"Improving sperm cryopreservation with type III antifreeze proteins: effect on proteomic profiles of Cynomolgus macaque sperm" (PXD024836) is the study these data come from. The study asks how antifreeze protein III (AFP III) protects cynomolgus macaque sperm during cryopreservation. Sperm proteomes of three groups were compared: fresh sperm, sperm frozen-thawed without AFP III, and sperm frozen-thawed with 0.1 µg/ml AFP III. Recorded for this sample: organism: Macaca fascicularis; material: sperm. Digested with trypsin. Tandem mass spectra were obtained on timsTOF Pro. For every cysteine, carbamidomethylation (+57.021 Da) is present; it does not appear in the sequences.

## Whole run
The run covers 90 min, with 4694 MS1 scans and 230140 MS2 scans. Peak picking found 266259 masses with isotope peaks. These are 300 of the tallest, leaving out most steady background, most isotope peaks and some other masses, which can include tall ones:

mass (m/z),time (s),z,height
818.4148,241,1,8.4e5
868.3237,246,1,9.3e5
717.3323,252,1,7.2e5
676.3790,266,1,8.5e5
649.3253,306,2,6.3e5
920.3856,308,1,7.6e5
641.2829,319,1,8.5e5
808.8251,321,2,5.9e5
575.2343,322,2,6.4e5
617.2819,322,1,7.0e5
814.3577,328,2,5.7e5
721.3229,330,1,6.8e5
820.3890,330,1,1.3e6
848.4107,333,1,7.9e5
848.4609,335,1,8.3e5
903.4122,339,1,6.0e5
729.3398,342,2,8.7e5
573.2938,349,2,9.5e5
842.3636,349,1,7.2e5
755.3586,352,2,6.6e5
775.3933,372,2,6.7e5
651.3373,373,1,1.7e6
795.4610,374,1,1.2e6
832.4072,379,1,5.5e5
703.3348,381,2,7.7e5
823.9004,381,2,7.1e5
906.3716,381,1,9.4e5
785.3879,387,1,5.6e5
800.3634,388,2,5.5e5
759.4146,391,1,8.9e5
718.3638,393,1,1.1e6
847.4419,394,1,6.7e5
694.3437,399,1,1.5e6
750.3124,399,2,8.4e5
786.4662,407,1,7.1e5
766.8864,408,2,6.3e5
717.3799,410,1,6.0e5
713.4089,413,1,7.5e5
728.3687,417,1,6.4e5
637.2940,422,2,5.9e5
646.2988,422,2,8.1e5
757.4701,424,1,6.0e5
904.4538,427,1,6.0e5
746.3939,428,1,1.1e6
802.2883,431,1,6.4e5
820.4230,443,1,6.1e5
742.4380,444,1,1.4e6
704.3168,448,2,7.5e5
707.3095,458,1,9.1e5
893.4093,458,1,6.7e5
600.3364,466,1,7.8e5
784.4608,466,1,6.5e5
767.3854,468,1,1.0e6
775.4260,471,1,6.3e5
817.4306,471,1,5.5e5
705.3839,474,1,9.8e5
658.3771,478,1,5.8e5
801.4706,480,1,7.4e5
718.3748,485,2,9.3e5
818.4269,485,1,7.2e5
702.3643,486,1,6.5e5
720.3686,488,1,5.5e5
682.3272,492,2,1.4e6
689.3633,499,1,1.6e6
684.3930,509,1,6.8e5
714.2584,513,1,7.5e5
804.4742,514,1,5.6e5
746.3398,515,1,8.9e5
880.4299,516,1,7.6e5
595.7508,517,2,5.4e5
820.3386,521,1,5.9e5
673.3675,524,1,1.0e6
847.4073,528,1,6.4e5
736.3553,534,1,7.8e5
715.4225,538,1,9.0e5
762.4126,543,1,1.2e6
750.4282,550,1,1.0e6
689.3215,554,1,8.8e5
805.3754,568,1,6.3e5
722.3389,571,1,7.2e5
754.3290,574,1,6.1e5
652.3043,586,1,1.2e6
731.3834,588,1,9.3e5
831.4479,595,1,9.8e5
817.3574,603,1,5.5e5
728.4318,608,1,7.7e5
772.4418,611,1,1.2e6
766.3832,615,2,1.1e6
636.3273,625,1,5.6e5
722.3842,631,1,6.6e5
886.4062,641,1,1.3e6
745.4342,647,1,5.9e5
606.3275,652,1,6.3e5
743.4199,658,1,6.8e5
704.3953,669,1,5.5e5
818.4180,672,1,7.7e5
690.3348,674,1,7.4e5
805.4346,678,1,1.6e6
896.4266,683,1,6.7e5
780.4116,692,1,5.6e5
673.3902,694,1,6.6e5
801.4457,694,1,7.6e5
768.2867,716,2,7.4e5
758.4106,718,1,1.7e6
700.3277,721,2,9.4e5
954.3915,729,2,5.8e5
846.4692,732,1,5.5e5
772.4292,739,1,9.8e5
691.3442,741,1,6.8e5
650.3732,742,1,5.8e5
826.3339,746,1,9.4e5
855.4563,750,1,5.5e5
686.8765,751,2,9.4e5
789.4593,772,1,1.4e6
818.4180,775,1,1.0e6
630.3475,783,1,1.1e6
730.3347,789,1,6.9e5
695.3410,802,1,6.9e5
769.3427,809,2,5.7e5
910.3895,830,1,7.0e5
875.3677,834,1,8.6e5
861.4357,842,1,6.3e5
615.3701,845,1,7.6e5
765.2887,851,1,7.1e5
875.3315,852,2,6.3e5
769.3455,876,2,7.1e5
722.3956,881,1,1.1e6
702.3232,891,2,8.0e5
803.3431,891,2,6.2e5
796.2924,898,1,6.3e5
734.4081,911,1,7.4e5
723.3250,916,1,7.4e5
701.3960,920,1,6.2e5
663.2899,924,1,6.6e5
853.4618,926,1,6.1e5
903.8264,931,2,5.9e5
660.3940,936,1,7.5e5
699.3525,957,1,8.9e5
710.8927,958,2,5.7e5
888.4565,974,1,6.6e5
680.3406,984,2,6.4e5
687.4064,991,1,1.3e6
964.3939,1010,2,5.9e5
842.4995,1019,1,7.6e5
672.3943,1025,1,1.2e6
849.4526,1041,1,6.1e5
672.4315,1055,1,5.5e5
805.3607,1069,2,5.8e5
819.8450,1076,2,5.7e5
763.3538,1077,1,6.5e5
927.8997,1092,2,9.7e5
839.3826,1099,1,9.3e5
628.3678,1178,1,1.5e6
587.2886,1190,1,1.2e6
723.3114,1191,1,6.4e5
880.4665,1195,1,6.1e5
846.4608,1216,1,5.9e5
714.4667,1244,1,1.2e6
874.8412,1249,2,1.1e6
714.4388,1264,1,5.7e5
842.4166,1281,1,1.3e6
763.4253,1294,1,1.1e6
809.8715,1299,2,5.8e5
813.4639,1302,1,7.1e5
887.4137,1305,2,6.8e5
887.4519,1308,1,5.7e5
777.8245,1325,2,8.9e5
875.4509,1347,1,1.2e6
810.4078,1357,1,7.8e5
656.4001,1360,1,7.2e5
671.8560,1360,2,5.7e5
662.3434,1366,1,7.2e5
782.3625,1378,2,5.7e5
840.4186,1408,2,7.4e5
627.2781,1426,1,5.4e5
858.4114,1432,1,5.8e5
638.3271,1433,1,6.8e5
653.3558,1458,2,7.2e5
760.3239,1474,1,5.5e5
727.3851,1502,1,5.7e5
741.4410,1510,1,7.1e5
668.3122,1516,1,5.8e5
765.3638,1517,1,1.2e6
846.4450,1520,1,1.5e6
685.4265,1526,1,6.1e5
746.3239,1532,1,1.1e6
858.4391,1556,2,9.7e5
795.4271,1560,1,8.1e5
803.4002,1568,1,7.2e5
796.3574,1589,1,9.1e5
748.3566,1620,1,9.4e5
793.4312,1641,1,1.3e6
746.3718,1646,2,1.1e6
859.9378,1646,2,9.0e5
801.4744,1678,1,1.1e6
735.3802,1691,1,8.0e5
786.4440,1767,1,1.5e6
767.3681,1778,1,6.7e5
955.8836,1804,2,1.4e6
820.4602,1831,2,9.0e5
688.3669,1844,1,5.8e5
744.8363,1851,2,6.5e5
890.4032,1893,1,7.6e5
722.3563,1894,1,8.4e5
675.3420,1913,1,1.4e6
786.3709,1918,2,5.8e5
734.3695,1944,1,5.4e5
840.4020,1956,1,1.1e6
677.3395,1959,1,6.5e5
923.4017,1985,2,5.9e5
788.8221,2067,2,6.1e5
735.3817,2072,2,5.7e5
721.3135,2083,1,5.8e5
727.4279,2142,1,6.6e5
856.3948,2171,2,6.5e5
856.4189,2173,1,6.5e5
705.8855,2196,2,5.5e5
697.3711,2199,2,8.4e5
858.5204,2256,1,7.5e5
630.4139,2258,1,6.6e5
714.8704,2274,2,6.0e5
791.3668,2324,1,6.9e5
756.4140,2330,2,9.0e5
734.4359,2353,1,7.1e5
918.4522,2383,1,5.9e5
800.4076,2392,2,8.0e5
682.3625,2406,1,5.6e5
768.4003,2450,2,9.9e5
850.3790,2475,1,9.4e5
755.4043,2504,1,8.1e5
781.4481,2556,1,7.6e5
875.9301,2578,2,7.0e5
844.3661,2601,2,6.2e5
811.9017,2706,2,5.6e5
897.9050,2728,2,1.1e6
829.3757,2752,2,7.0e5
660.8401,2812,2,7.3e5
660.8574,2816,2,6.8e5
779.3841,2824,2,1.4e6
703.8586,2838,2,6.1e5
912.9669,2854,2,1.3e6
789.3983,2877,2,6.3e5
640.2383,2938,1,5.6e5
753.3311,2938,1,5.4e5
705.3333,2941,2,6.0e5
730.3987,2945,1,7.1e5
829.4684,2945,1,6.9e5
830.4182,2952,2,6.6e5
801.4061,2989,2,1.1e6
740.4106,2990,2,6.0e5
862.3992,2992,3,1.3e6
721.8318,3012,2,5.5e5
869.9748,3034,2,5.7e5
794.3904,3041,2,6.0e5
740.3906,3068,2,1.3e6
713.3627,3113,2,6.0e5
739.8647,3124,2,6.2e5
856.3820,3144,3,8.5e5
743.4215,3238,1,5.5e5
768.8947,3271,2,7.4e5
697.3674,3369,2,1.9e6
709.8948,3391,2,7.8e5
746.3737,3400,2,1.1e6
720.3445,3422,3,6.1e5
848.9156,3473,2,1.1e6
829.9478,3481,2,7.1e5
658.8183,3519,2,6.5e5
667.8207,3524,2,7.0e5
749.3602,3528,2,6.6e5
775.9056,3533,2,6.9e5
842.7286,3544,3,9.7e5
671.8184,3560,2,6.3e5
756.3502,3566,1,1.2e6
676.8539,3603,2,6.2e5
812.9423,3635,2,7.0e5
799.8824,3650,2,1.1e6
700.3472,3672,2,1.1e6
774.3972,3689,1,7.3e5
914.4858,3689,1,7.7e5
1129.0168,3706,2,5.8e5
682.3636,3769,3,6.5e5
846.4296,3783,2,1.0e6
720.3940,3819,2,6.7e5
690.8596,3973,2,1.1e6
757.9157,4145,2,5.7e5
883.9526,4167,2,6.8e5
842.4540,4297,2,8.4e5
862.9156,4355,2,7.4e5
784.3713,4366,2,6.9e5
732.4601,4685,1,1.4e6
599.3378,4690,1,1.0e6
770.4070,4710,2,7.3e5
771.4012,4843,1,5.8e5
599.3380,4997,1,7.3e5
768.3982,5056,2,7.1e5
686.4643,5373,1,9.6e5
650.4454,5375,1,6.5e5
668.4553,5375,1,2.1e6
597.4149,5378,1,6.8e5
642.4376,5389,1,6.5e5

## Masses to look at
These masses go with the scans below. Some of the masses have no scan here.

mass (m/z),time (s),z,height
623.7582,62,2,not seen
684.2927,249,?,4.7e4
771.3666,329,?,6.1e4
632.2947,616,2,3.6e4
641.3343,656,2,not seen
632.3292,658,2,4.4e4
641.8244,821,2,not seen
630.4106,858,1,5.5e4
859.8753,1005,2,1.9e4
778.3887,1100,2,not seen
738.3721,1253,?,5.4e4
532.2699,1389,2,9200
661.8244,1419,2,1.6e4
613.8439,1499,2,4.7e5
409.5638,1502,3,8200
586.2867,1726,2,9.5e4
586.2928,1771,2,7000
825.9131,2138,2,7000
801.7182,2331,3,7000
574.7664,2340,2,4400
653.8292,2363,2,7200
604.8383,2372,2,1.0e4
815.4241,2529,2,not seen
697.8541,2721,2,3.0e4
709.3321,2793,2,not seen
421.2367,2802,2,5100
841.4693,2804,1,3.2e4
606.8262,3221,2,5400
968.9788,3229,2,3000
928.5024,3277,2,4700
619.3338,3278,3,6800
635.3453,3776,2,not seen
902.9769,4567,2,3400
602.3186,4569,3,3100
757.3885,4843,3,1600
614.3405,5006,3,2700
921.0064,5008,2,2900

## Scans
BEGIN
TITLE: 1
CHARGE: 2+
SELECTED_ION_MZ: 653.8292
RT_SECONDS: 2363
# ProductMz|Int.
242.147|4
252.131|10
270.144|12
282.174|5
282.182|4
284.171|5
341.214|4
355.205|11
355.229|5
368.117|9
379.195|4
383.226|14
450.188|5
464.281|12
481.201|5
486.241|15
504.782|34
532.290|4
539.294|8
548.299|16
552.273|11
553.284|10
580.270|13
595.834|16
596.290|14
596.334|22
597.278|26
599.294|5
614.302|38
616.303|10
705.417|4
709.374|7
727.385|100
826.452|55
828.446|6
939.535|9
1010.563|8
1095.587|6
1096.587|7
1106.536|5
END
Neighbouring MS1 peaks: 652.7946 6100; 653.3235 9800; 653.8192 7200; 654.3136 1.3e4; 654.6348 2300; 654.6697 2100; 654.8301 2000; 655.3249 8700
Peaks accounted for: y2 +HK at 284.171 | y3 +A at 355.205 | y4 +M at 486.241 | y5 +Q at 614.302 | y6 +I at 727.385 | y7 +V at 826.452 | y8 +L at 939.535 | y9 +S(+79.97) at 1106.536 | b3 +LSS(+79.97) at 368.117 | b4 +L at 481.201 | b5 +V at 580.270 | y5-NH3 at 597.278 | y9-H3PO4++ at 504.782 | y10-H3PO4 at 1095.587 | y10-H3PO4++ at 548.299 | b3-H3PO4 at 270.144 | b4-H3PO4 at 383.226 | a5 at 552.273 | int IQ at 242.147 | int VIQ at 341.214 | y10-H3PO4 isotope at 1096.587
Peptide call: LSS(+79.97)LVIQMAHK - very strong, 98%

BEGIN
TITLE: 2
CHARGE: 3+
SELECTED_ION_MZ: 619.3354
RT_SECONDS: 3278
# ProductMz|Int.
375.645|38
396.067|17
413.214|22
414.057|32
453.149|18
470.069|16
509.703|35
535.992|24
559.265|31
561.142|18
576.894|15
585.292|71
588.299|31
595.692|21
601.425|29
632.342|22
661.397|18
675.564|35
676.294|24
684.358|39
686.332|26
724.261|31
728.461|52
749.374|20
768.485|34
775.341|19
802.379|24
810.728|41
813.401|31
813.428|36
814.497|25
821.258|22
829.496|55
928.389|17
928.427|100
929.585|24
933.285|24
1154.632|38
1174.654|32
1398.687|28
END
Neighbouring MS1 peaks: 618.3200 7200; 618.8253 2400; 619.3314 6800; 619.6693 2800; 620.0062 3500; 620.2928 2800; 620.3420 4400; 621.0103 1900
Peaks accounted for: y6 at 728.461 | b5 at 585.292 | b6 +V at 684.358 | b7 +E at 813.401 | b8 +D at 928.427 | y10-H2O at 1154.632 | y14-NH3++ at 813.428
Peptide call: GREEIVEDVTQNILLK - strong, 90%

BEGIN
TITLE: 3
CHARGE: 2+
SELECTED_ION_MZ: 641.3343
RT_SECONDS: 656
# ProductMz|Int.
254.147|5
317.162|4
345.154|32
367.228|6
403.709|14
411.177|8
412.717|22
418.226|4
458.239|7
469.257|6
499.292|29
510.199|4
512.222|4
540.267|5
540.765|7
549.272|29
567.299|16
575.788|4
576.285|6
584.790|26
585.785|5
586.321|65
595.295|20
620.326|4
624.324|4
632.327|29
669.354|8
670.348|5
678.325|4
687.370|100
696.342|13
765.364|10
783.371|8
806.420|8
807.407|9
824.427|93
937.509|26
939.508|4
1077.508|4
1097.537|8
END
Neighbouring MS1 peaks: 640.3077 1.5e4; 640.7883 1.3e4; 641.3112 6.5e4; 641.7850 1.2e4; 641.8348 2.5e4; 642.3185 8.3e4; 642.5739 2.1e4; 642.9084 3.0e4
Peaks accounted for: y4 at 499.292 | y5 +S at 586.321 | y6 +T at 687.370 | y7 +H at 824.427 | y7++ at 412.717 | y8 +I at 937.509 | y8++ at 469.257 | y9 +C at 1097.537 | y9++ at 549.272 | y10++ +A at 584.790 | b3 +LAC at 345.154 | b4 +I at 458.239 | b5 +H at 595.295 | b6 +T at 696.342 | b7 +S at 783.371 | y6-H2O at 669.354 | y6-NH3 at 670.348 | y7-H2O at 806.420 | y7-NH3 at 807.407 | y7-H2O++ at 403.709 | y9-H2O++ at 540.267 | y10-H2O++ at 575.788 | b6-H2O at 678.325 | b7-H2O at 765.364 | a3 at 317.162 | a5 at 567.299 | precursor-H2O++ at 632.327 | int CIH at 411.177 | int CIHT at 512.222
Peptide call: LACIHTSPINR - moderate, 65%; LACIHTSPLNR - very weak, 35%
Leucine and isoleucine cannot be told apart here.

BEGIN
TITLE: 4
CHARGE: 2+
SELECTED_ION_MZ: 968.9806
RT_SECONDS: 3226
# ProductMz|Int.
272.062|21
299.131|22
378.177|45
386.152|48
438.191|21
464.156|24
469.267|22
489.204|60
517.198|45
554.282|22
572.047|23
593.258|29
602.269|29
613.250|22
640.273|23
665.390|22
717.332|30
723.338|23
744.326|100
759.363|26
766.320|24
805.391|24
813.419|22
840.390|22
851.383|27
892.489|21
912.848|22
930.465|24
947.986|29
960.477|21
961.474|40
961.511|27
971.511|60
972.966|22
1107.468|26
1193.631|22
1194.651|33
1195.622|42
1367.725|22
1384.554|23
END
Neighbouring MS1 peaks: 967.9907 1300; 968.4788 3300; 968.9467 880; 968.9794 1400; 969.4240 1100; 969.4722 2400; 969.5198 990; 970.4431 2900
Peaks accounted for: none
Peptide call: unassigned

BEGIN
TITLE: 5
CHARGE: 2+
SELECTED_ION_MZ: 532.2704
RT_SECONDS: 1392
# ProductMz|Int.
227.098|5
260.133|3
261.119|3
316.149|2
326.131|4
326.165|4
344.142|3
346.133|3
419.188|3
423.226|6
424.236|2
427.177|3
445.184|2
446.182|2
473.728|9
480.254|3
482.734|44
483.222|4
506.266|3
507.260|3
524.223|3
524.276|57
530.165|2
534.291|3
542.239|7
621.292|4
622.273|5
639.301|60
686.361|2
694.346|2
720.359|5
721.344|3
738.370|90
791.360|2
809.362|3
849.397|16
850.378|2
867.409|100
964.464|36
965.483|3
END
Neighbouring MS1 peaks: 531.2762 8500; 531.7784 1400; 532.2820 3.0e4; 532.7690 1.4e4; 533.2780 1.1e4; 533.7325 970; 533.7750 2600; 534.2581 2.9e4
Peaks accounted for: y3 +FTR at 423.226 | y4 +T at 524.276 | y5 +D at 639.301 | y6 +V at 738.370 | y7 +E at 867.409 | y8 +P at 964.464 | y8++ at 482.734 | b3 +VPE at 326.165 | y4-H2O at 506.266 | y5-H2O at 621.292 | y5-NH3 at 622.273 | y6-H2O at 720.359 | y6-NH3 at 721.344 | y7-H2O at 849.397 | y7-NH3 at 850.378 | y8-H2O++ at 473.728 | int PE at 227.098 | int VDT at 316.149 | int EVD-H2O at 326.131 | int EVD at 344.142 | int EVDT at 445.184 | int PEVDT at 542.239
Peptide call: VPEVDTFTR - very strong, 99%

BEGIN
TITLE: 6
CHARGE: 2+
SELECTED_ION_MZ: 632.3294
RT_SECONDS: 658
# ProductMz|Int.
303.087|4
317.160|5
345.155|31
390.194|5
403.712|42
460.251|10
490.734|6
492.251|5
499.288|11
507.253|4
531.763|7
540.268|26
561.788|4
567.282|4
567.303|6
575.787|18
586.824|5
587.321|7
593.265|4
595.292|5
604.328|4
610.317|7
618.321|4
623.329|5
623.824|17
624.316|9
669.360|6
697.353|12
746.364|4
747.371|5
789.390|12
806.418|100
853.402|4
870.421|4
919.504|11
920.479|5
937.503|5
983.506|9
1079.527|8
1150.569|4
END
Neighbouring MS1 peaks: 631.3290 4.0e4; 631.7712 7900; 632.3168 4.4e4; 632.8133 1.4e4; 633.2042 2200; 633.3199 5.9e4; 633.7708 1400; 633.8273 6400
Peaks accounted for: y4 at 499.288 | y6 +T(-18.01)S at 669.360 | y7 +H at 806.418 | y7++ at 403.712 | y8 +I at 919.504 | y8++ at 460.251 | y9 +C at 1079.527 | y9++ at 540.268 | y10 +A at 1150.569 | y10++ at 575.787 | b3 +LAC at 345.155 | b5 +IH at 595.292 | y7-NH3 at 789.390 | a3 at 317.160 | a5 at 567.303 | precursor-H2O++ at 623.329
Peptide call: LACIHT(-18.01)SPLNR - very weak, 35%; LACIHT(-18.01)SPINR - very weak, 35%; LACIHTS(-18.01)PLNR - very weak, 20%

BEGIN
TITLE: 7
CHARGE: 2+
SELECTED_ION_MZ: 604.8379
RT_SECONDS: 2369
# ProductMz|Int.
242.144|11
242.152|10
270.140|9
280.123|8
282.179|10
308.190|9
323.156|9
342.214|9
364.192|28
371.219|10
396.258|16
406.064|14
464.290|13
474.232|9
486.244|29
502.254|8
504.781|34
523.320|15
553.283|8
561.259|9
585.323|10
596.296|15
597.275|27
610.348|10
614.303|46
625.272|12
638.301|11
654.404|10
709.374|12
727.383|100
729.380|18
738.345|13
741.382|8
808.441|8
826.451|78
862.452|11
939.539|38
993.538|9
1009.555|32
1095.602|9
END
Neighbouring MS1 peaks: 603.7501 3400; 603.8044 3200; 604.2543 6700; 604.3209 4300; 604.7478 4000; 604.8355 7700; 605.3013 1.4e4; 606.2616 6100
Against scan 1, this peptide measures about 97.98 Da lighter. Shared peaks include scan 1's y4, y5, y6, y7 and y8. Moved by the same mass: scan 1's b3 to 270.140.
Peaks accounted for: y4 at 486.244 | y5 +Q at 614.303 | y6 +I at 727.383 | y6++ at 364.192 | y7 +V at 826.451 | y8 +L at 939.539 | y9++ +S(-18.01) at 504.781 | b3 +LSS(-18.01) at 270.140 | y5-NH3 at 597.275 | a3 at 242.144 | int S(-18.01)LV at 282.179
Peptide call: LSS(-18.01)LVIQMAHK - strong, 85%

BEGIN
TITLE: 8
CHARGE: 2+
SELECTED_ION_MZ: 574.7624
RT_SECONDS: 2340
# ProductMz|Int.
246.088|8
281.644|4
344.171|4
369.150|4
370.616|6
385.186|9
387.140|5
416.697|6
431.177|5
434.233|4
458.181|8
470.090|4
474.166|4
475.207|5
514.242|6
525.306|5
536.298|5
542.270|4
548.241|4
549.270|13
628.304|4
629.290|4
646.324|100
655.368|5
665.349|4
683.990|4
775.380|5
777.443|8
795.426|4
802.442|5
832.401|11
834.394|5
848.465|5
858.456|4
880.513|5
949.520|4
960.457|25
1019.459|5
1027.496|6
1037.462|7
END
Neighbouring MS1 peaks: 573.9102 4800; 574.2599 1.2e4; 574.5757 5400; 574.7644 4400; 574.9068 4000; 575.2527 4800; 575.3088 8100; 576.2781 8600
Peaks accounted for: y4 at 549.270 | y5 +P at 646.324 | y6 +W at 832.401 | y8 +GA at 960.457 | b3 +GMG at 246.088 | y5-NH3 at 629.290
Peptide call: GMGAWPTWSR - very strong, 99%

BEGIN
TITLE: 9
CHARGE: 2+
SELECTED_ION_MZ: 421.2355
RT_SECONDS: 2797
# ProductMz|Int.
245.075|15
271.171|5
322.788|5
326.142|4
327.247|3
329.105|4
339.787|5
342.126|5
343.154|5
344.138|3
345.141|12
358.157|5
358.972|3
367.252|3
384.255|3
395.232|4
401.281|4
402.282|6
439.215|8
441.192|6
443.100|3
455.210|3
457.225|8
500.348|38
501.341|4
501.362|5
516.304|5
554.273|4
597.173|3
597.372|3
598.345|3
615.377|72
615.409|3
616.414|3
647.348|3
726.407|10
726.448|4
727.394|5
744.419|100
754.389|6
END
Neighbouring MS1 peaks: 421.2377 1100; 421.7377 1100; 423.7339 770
Peaks accounted for: y3 +LLR at 401.281 | y4 +V at 500.348 | y5 +D at 615.377 | y6 +E at 744.419 | b3 +PED at 342.126 | b4 +V at 441.192 | b5 +L at 554.273 | y2-NH3 at 271.171 | y3-NH3 at 384.255 | y5-H2O at 597.372 | y5-NH3 at 598.345 | y6-H2O at 726.407 | y6-NH3 at 727.394 | int ED at 245.075 | int EDV at 344.138 | int EDVL at 457.225
Peptide call: PEDVLLR - very strong, 99%

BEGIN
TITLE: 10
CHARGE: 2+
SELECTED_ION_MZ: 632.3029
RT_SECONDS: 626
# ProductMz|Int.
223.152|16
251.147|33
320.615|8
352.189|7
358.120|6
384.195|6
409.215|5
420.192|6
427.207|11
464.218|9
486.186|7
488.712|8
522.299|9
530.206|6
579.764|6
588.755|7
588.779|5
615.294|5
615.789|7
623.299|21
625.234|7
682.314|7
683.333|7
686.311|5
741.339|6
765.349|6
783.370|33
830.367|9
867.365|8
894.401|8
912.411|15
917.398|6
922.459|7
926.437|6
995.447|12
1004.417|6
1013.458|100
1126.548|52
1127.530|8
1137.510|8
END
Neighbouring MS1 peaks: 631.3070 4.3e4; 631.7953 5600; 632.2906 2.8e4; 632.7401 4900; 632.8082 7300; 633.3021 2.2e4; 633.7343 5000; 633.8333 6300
Peaks accounted for: y3 +AYR at 409.215 | y4 +L at 522.299 | y5 +C at 682.314 | y6 +T at 783.370 | y7 +E at 912.411 | y8 +T at 1013.458 | y9 +I at 1126.548 | b2 +HI at 251.147 | b3 +T at 352.189 | b8 at 926.437 | y6-H2O at 765.349 | y7-H2O at 894.401 | y8-H2O at 995.447 | a2 at 223.152 | precursor-H2O++ at 623.299
Peptide call: HITETCLAYR - very strong, 99%

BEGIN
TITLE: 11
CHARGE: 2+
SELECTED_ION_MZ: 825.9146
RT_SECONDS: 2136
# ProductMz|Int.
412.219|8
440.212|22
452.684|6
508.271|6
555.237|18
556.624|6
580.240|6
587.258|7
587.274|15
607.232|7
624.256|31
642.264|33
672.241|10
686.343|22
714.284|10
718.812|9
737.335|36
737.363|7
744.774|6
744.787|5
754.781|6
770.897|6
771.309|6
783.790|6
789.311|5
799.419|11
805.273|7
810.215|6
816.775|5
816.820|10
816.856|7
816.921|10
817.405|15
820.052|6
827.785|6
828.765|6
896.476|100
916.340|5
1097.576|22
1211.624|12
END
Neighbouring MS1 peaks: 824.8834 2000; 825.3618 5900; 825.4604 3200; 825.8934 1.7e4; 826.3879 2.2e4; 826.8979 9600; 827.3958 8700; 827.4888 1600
Peaks accounted for: y5 at 587.274 | y6 +V at 686.343 | y7 +L at 799.419 | y8 +P at 896.476 | y11 +DSL at 1211.624 | b4 at 440.212 | b5 +D at 555.237 | b6 +S at 642.264 | b6-H2O at 624.256 | b7-H2O at 737.335 | a4 at 412.219 | precursor-NH3++ at 817.405
Peptide call: (-18.01)-ETNLDSLPLVDTHSK - moderate, 75%

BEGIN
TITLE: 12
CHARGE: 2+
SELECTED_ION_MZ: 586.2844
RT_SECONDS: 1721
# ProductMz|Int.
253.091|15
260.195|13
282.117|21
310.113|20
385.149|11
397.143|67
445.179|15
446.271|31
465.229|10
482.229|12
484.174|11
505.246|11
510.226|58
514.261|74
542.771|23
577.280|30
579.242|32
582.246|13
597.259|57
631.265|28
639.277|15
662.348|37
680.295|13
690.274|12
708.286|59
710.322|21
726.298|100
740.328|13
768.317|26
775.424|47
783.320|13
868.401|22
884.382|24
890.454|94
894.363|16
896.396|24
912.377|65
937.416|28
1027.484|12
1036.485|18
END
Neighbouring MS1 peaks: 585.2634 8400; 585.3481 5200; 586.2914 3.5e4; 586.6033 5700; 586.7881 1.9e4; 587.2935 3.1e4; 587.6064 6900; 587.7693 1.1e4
Peaks accounted for: y2 +LK at 260.195 | y3 +W at 446.271 | y5 +SE at 662.348 | y6 +L at 775.424 | y7 +D at 890.454 | y8++ +H at 514.261 | y9++ +G at 542.771 | b3 +SGH at 282.117 | b4 +D at 397.143 | b5 +L at 510.226 | b6 +S at 597.259 | b7 +E at 726.298 | b8 +W at 912.377 | b6-H2O at 579.242 | b7-H2O at 708.286 | b8-H2O at 894.363 | a5 at 482.229 | a8 at 884.382 | precursor-H2O++ at 577.280 | int HD at 253.091 | int GHD at 310.113
Peptide call: SGHDLSEWLK - very strong, 99%

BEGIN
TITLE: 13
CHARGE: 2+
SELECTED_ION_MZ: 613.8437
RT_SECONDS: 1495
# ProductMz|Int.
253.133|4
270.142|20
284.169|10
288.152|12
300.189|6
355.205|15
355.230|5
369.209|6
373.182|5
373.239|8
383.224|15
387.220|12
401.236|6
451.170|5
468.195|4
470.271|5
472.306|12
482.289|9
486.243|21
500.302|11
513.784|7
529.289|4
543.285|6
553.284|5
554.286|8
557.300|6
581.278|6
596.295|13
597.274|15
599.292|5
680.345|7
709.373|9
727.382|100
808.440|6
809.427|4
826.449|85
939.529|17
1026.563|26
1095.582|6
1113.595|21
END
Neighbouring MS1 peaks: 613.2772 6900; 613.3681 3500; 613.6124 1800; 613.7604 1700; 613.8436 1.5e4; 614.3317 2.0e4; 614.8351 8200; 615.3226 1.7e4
Against scan 7, this peptide measures about 18.01 Da heavier. The peaks in common include scan 7's y4, y6, y7 and y8. Shifted by that mass, divided by the ion's charge: that scan's b3 to 288.152, y9++ to 513.784.
Peaks accounted for: y2 +HK at 284.169 | y3 +A at 355.205 | y4 +M at 486.243 | y6 +IQ at 727.382 | y7 +V at 826.449 | y8 +L at 939.529 | y8++ at 470.271 | y9 +S at 1026.563 | y9++ at 513.784 | y10 +S at 1113.595 | y10++ at 557.300 | b3 +LSS at 288.152 | b4 +L at 401.236 | b5 +V at 500.302 | y5-NH3 at 597.274 | y7-NH3 at 809.427 | y10-H2O at 1095.582 | b3-H2O at 270.142 | b4-H2O at 383.224 | b5-H2O at 482.289 | a4 at 373.239 | a5 at 472.306 | int SLV at 300.189 | int SSLV at 387.220 | int QMAH at 468.195
Peptide call: LSSLVIQMAHK - very strong, 99%

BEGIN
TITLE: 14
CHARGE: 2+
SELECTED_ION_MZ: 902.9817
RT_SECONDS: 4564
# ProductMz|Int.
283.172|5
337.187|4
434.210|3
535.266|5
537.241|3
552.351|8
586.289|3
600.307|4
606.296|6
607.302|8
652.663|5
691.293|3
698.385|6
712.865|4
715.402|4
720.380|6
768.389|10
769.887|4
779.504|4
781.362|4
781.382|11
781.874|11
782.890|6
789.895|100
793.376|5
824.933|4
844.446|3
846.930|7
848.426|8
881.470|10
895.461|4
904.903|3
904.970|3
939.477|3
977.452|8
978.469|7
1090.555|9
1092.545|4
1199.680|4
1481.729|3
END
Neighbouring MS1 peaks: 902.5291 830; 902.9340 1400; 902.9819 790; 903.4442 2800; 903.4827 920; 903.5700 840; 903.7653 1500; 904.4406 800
Peaks accounted for: y3 +QMR at 434.210 | y4 +T at 535.266 | y5 +A at 606.296 | y7 +EI at 848.426 | y9 +LE at 1090.555 | y11++ +K(+43.01)Y at 712.865 | y12 +G at 1481.729 | y13++ +P at 789.895 | b5 at 552.351 | b6 +Y at 715.402 | b10 at 1199.680 | y13-NH3++ at 781.382 | b6-NH3 at 698.385
Peptide call: ILPGK(+43.01)YLEEIATQMR - strong, 90%

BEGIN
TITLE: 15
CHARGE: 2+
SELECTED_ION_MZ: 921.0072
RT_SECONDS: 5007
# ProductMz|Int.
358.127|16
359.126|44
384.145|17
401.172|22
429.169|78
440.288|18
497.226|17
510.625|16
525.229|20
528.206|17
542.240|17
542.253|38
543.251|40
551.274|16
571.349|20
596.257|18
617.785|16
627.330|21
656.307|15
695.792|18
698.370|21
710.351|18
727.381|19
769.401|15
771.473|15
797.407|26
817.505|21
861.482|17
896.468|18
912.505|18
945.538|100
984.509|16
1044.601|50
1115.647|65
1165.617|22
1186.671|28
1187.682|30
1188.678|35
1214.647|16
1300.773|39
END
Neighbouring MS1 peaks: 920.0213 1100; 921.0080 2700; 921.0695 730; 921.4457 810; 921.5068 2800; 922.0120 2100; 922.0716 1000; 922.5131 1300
Peaks accounted for: y6 at 771.473 | y8 +SS at 945.538 | y9 +V at 1044.601 | y10 +A at 1115.647 | y11 +A at 1186.671 | b4 at 358.127 | b5 +A at 429.169 | b6 +I at 542.253 | b9 +LAA at 797.407 | b10 +V at 896.468 | b6-NH3 at 525.229 | b13-H2O at 1165.617 | a5 at 401.172 | precursor-NH3++ at 912.505 | y11 isotope at 1187.682 | y11 2nd isotope at 1188.678
Peptide call: NDGAAILAAVSSIAQK(+43.01)IR - weak, 40%

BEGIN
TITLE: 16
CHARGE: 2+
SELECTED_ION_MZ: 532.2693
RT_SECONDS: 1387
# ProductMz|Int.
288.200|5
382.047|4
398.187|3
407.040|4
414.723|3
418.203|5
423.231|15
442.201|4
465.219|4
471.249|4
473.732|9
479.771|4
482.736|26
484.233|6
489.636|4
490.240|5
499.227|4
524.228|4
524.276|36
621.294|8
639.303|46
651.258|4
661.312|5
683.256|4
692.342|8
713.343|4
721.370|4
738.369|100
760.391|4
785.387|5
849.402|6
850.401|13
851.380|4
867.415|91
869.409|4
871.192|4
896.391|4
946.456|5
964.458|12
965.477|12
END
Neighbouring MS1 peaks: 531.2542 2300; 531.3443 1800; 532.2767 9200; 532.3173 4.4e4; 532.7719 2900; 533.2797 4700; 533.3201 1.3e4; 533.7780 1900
Same precursor as scan 5 and at about the same time. The peaks in common include scan 5's y3, y4, y5, y6, y7, y8 and y8++.
Peaks accounted for: y3 +FTR at 423.231 | y4 +T at 524.276 | y5 +D at 639.303 | y6 +V at 738.369 | y7 +E at 867.415 | y8 +P at 964.458 | y8++ at 482.736 | y5-H2O at 621.294 | y7-H2O at 849.402 | y8-H2O at 946.456 | y8-H2O++ at 473.732
Peptide call: VPEVDTFTR - very strong, 99%

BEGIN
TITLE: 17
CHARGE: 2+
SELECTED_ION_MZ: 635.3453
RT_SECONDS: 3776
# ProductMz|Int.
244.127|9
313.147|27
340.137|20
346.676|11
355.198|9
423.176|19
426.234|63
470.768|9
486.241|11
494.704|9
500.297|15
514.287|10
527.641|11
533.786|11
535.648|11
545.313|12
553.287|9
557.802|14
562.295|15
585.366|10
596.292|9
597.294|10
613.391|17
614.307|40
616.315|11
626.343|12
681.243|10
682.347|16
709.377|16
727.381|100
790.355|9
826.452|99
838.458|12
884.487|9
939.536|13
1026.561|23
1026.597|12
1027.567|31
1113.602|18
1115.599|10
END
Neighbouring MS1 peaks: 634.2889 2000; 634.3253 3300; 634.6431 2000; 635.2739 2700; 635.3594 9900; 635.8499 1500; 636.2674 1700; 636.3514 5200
Against scan 13, the neutral mass is about 43.00 Da heavier. The peaks in common include that scan's y3, y4, y6, y7, y8, y9 and y10.
Peaks accounted for: y3 +AHK at 355.198 | y4 +M at 486.241 | y5 +Q at 614.307 | y6 +I at 727.381 | y7 +V at 826.452 | y8 +L at 939.536 | y9 +S at 1026.561 | y10 +S at 1113.602 | b2 +(+43.01)-LS at 244.127 | b10++ at 562.295 | b3-H2O at 313.147 | b4-H2O at 426.234 | b10-H2O++ at 553.287 | precursor-H2O++ at 626.343
Peptide call: (+43.01)-LSSLVIQMAHK - strong, 90%

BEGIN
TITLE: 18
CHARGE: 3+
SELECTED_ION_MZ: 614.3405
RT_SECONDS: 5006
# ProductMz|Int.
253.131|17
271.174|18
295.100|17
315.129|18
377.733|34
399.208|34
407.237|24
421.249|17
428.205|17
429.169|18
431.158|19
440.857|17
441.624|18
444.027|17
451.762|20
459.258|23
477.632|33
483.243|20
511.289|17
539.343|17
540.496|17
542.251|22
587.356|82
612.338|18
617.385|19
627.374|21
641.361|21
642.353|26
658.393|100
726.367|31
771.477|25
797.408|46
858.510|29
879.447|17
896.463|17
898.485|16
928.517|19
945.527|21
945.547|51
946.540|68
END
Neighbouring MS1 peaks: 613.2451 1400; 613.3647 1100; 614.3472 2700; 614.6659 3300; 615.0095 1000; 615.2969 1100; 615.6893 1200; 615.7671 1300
Peaks accounted for: y4 at 587.356 | y5 +A at 658.393 | y6 +I at 771.477 | y7 +S at 858.510 | y8 +S at 945.547 | b5 at 429.169 | b6 +I at 542.251 | b8 +LA at 726.367 | b9 +A at 797.408 | y2-NH3 at 271.174 | y5-NH3 at 641.361 | y6-NH3++ at 377.733 | y7-NH3++ at 421.249 | y8-NH3 at 928.517 | b10-NH3 at 879.447 | int DGAA at 315.129
Peptide call: NDGAAILAAVSSIAQK(+43.01)IR - strong, 90%

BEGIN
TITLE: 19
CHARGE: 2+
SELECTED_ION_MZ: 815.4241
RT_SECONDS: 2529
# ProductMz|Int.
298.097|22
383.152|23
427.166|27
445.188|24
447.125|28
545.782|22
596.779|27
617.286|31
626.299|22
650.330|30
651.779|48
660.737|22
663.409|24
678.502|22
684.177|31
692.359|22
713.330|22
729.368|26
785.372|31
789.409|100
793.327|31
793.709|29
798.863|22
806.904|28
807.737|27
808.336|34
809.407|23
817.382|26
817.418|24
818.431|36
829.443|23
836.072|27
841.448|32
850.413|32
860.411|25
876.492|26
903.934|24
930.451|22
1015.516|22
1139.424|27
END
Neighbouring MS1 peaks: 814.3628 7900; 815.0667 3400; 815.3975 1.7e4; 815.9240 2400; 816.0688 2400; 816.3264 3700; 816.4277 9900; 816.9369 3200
Peaks accounted for: none
Peptide call: no confident match

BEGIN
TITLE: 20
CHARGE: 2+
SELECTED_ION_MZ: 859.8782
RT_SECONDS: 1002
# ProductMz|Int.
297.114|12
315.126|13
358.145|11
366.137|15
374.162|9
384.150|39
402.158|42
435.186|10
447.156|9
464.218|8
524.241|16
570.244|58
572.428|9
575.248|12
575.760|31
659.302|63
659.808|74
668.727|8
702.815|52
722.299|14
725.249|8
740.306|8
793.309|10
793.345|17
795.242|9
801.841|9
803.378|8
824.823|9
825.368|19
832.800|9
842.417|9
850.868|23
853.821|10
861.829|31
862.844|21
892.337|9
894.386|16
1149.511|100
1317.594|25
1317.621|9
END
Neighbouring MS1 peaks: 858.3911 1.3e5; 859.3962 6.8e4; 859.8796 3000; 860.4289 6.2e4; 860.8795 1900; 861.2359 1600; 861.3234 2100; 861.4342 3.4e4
Peaks accounted for: y4 at 464.218 | y6 +EE at 722.299 | y7 +A at 793.345 | y8 +T at 894.386 | y11 +PGT at 1149.511 | y11++ at 575.248 | y13 +PA at 1317.621 | y13++ at 659.302 | y14++ +S at 702.815 | b3 +ENA at 315.126 | b4 +S at 402.158 | b6 +PA at 570.244 | b9 +PGT at 825.368 | b3-H2O at 297.114 | b4-H2O at 384.150 | a4 at 374.162 | precursor-H2O++ at 850.868 | y13++ isotope at 659.808
Peptide call: ENASPAPGTTAEEAMSR - strong, 90%

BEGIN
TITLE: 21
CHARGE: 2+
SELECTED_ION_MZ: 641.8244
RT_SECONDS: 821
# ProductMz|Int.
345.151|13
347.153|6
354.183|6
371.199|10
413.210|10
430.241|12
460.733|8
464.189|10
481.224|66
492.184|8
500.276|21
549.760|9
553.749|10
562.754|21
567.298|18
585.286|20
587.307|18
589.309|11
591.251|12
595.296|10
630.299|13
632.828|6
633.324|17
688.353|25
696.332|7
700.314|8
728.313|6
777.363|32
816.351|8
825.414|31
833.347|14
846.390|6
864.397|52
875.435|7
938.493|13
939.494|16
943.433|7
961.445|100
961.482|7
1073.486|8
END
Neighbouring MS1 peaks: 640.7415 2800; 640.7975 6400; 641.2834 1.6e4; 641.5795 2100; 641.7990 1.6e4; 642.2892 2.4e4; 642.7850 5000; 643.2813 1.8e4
Peaks accounted for: y4 at 500.276 | y5 +S at 587.307 | y6 +T at 688.353 | y7 +H at 825.414 | y7++ at 413.210 | y8 +I at 938.493 | y9++ +C at 549.760 | y10++ +A at 585.286 | b3 +LAC at 345.151 | b5 +IH at 595.296 | b6 +T at 696.332 | a5 at 567.298 | precursor-H2O++ at 632.828 | y8 isotope at 939.494
Peptide call: LACIHTSPLN(+0.98)R - weak, 45%; LACIHTSPIN(+0.98)R - weak, 45%
Leucine and isoleucine cannot be told apart here.

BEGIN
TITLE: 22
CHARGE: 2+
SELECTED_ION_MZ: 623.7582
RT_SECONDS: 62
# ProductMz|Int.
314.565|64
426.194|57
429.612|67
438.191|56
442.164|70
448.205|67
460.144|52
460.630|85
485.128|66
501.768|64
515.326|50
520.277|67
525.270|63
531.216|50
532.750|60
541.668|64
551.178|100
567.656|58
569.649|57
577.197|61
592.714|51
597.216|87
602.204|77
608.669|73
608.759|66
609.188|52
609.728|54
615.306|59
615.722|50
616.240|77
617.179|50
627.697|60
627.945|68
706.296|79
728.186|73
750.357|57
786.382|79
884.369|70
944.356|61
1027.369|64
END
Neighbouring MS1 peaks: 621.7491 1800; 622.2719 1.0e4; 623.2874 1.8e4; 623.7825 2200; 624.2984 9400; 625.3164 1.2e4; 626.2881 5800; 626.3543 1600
Peaks accounted for: none
Peptide call: not identified

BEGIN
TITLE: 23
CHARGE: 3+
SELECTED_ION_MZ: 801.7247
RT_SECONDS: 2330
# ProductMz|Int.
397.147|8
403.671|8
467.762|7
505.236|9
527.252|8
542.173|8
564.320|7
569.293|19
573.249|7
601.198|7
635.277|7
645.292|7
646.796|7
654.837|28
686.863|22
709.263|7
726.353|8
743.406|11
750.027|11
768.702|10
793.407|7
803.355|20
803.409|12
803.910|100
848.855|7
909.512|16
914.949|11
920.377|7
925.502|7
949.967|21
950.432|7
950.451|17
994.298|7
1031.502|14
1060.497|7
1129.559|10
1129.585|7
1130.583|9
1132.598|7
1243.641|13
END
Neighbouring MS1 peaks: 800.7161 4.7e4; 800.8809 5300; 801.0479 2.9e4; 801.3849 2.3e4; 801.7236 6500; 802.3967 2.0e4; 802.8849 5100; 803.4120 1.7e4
Peaks accounted for: y11 at 1129.585 | y19++ at 949.967 | y20++ +Y at 1031.502 | y24+++ at 768.702 | b6 at 505.236 | b10 at 920.377 | y11 isotope at 1130.583
Peptide call: VGAGGYADNDIGAISTTGHGESILK - weak, 60%

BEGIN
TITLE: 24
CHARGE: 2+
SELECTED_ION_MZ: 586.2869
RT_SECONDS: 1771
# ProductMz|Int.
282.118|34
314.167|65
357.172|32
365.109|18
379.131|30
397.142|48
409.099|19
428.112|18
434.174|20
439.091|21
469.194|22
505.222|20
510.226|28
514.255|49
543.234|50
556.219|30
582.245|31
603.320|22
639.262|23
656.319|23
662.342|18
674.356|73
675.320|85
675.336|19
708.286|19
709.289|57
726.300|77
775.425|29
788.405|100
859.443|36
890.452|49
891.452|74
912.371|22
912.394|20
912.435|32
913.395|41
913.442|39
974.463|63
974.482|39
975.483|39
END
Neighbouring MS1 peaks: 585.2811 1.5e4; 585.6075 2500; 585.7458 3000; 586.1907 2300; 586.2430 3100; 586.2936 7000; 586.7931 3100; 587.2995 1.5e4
The same precursor as scan 12. The peaks in common include that scan's b4, b5, b7, b8, y5, y6, y7 and y8++.
Peaks accounted for: y5 at 662.342 | y6 +L at 775.425 | y7 +D at 890.452 | y8++ +H at 514.255 | b3 +SGH at 282.118 | b4 +D at 397.142 | b5 +L at 510.226 | b7 +SE at 726.300 | b8 +W at 912.371 | b4-H2O at 379.131 | b7-H2O at 708.286
Peptide call: SGHDLSEWLK - very strong, 99%

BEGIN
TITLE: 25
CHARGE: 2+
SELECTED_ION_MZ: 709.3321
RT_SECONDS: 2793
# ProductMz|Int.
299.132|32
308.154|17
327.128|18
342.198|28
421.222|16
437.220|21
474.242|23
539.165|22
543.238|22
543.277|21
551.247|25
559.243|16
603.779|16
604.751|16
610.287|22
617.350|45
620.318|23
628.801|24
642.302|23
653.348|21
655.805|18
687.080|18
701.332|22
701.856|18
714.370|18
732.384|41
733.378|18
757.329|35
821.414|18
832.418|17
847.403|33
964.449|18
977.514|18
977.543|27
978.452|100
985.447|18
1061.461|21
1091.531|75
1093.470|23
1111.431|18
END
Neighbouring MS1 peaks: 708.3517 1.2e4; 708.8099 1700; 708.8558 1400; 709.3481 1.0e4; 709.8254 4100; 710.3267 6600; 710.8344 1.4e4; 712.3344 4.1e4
Peaks accounted for: y5 at 617.350 | y6 +D at 732.384 | y7 +D at 847.403 | y8 +M at 978.452 | y9 +L at 1091.531 | b2 +YY at 327.128 | y6-H2O at 714.370 | a2 at 299.132 | int VEI at 342.198
Peptide call: YYLMDDTVEIR - very strong, 99%

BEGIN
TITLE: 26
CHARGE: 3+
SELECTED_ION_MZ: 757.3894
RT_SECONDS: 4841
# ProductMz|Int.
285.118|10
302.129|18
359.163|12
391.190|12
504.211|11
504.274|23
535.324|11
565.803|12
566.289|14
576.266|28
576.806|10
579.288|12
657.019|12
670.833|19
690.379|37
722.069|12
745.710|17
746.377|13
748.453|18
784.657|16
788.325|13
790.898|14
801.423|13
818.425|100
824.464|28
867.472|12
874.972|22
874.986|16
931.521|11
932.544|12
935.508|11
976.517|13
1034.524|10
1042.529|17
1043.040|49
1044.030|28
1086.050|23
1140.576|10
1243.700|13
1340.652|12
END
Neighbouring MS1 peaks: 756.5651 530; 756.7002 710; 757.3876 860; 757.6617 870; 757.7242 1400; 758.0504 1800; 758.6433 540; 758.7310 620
Peaks accounted for: y3 +SER at 391.190 | y4 +L at 504.274 | y6 +SV at 690.379 | y7 +Q at 818.425 | y8 +I at 931.521 | y10++ +QA at 565.803 | y11 +L at 1243.700 | y15++ at 824.464 | y16++ +T at 874.986 | y18+++ +GY at 657.019 | y19++ +D at 1042.529 | y20++ +S at 1086.050 | b3 +VSD at 302.129 | b4 +G at 359.163 | b11 at 1140.576 | b15++ at 790.898 | y7-NH3 at 801.423 | y18-NH3++ at 976.517 | b5-H2O at 504.211
Peptide call: VSDGYTPGHILQAIQSVLSER - very strong, 99%

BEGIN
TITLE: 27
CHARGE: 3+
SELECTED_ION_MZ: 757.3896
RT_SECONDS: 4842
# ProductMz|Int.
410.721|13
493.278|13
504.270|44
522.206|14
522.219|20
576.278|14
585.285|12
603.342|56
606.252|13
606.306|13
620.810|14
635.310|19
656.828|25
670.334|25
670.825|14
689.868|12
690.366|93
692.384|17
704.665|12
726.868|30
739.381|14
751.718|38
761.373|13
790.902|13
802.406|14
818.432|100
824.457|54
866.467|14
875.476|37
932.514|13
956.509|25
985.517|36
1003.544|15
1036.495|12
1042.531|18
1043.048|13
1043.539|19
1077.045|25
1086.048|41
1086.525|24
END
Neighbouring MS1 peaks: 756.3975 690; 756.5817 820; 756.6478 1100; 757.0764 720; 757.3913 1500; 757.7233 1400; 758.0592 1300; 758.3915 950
Same precursor as scan 26 and at about the same time. The peaks in common include scan 26's b15++, y4, y6, y7, y15++, y19++ and y20++.
Peaks accounted for: y4 at 504.270 | y5 +V at 603.342 | y6 +S at 690.366 | y7 +Q at 818.432 | y15++ at 824.457 | y17++ +YT at 956.509 | y19++ +DG at 1042.531 | y20++ +S at 1086.048 | b5 at 522.219 | b13++ at 670.334 | b14++ +I at 726.868 | b15++ +Q at 790.902 | y9-NH3 at 985.517 | y16-NH3++ at 866.467 | y20-H2O++ at 1077.045 | precursor-NH3+++ at 751.718
Peptide call: VSDGYTPGHILQAIQSVLSER - very strong, 99%

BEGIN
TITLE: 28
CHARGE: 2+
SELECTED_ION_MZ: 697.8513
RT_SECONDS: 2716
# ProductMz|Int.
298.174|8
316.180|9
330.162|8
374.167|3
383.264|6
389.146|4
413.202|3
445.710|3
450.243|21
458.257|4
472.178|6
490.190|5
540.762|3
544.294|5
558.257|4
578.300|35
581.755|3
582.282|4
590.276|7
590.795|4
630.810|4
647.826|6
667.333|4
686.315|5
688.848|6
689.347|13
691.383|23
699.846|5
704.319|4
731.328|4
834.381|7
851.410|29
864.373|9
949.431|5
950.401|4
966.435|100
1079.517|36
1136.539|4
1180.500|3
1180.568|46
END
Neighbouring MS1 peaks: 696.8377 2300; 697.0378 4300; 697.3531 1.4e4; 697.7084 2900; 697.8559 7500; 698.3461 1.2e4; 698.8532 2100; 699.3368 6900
Peaks accounted for: y3 +FQR at 450.243 | y4 +Q at 578.300 | y5 +L at 691.383 | y6 +C at 851.410 | y7 +D at 966.435 | y8 +I at 1079.517 | y9 +T at 1180.568 | b3 +TLT at 316.180 | b5 +ID at 544.294 | b6 +C at 704.319 | y6-NH3 at 834.381 | b3-H2O at 298.174 | b6-H2O at 686.315 | precursor-H2O++ at 688.848 | precursor-NH3++ at 689.347 | int TID at 330.162 | int IDC at 389.146 | int TIDC at 490.190
Peptide call: TLTIDCLQFQR - very strong, 99%

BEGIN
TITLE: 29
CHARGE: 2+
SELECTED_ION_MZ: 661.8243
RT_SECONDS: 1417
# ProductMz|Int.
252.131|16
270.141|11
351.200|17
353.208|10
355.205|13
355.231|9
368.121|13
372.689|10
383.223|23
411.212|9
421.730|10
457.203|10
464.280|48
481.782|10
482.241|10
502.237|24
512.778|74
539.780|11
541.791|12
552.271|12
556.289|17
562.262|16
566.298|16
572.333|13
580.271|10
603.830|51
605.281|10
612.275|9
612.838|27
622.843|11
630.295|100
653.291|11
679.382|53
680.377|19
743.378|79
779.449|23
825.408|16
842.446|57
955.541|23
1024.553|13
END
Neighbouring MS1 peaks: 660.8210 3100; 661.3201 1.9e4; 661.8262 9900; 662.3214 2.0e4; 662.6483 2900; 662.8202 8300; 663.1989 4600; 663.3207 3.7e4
Relative to scan 1, this peptide measures about 15.99 Da heavier. Shared peaks include that scan's b3, b5 and y3. Shifted by that mass: that scan's y4 to 502.237, y5 to 630.295, y6 to 743.378, y7 to 842.446, y8 to 955.541.
Peaks accounted for: y3 +AHK at 355.205 | y4 +M(+15.99) at 502.237 | y5 +Q at 630.295 | y6 +I at 743.378 | y7 +V at 842.446 | y7++ at 421.730 | y8 +L at 955.541 | y10++ +SS(+79.97) at 605.281 | b3 +LSS(+79.97) at 368.121 | b5 +LV at 580.271 | y5-CH4SO at 566.298 | y6-CH4SO at 679.382 | y7-NH3 at 825.408 | y9-H3PO4 at 1024.553 | y9-H3PO4++ at 512.778 | y10-H3PO4++ at 556.289 | b3-H3PO4 at 270.141 | b4-H3PO4 at 383.223 | b5-H2O at 562.262 | b10-H3PO4++ at 539.780 | a5 at 552.271 | precursor-H3PO4++ at 612.838
Peptide call: LSS(+79.97)LVIQM(+15.99)AHK - strong, 95%

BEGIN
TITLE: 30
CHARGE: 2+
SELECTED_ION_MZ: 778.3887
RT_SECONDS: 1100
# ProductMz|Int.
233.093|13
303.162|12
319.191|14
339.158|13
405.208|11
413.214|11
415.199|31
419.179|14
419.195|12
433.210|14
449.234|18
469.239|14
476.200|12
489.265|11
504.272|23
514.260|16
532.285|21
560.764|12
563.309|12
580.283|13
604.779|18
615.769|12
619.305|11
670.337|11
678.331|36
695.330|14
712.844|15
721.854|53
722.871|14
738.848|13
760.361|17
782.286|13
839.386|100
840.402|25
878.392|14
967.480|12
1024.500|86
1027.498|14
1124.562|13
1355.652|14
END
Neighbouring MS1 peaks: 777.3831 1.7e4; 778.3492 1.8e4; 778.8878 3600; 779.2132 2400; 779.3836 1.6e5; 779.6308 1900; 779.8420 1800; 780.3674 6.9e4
Peaks accounted for: y3 +TAK at 319.191 | y7 at 839.386 | y8 +K at 967.480 | y9 +G at 1024.500 | y12 +TMV at 1355.652 | y12++ at 678.331 | y13++ +S at 721.854 | b4 at 433.210 | b5 +V at 532.285 | b9++ at 489.265 | b11++ +ME at 619.305 | y13-H2O++ at 712.844 | b4-H2O at 415.199 | b5-H2O at 514.260 | int TM at 233.093 | int STMV at 419.195
Peptide call: ISTMVGKPYMETAK - very strong, 99%

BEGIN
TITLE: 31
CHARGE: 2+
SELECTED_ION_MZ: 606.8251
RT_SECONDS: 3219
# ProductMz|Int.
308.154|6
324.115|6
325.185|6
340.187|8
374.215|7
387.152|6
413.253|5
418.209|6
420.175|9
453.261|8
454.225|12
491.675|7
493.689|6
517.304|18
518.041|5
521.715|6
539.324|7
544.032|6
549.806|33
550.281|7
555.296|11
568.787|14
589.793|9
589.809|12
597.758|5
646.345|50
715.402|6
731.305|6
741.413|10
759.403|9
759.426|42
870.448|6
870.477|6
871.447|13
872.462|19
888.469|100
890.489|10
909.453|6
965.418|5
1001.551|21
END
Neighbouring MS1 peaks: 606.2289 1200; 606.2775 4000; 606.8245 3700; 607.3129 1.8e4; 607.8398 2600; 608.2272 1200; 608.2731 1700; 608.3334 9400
Peaks accounted for: y4 at 517.304 | y5 +E at 646.345 | y6 +L at 759.426 | y7 +E at 888.469 | y8 +L at 1001.551 | y9++ +P at 549.806 | b3 +NPL at 325.185 | b4 +E at 454.225 | y6-H2O at 741.413 | y7-NH3 at 871.447 | b3-NH3 at 308.154 | b5-NH3 at 550.281
Peptide call: NPLELEQTIR - very strong, 99%

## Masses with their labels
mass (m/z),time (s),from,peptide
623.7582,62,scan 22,unassigned
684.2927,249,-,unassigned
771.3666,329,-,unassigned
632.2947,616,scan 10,HITETCLAYR
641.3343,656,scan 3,LACIHTSPINR (I or L uncertain)
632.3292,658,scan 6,LACIHT(-18.01)SPLNR (site uncertain)
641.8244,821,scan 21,LACIHTSPLN(+0.98)R (I or L uncertain)
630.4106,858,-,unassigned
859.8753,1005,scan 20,ENASPAPGTTAEEAMSR
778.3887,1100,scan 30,ISTMVGKPYMETAK
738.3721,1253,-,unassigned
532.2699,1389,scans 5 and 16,VPEVDTFTR
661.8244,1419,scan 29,LSS(+79.97)LVIQM(+15.99)AHK
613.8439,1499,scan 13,LSSLVIQMAHK
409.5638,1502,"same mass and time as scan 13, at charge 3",LSSLVIQMAHK
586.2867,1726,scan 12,SGHDLSEWLK
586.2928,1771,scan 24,SGHDLSEWLK
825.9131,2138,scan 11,(-18.01)-ETNLDSLPLVDTHSK (uncertain)
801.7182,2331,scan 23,VGAGGYADNDIGAISTTGHGESILK (uncertain)
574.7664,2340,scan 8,GMGAWPTWSR
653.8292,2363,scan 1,LSS(+79.97)LVIQMAHK
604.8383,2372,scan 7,LSS(-18.01)LVIQMAHK
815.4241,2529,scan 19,unassigned
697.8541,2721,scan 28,TLTIDCLQFQR
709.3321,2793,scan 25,YYLMDDTVEIR
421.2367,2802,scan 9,PEDVLLR
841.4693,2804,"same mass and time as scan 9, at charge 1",PEDVLLR
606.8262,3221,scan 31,NPLELEQTIR
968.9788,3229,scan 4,unassigned
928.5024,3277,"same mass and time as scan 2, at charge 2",GREEIVEDVTQNILLK
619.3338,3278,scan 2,GREEIVEDVTQNILLK
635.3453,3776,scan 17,(+43.01)-LSSLVIQMAHK
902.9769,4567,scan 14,ILPGK(+43.01)YLEEIATQMR
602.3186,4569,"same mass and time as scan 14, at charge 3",ILPGK(+43.01)YLEEIATQMR
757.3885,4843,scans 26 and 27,VSDGYTPGHILQAIQSVLSER
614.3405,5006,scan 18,NDGAAILAAVSSIAQK(+43.01)IR
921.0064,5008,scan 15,NDGAAILAAVSSIAQK(+43.01)IR (only a guess)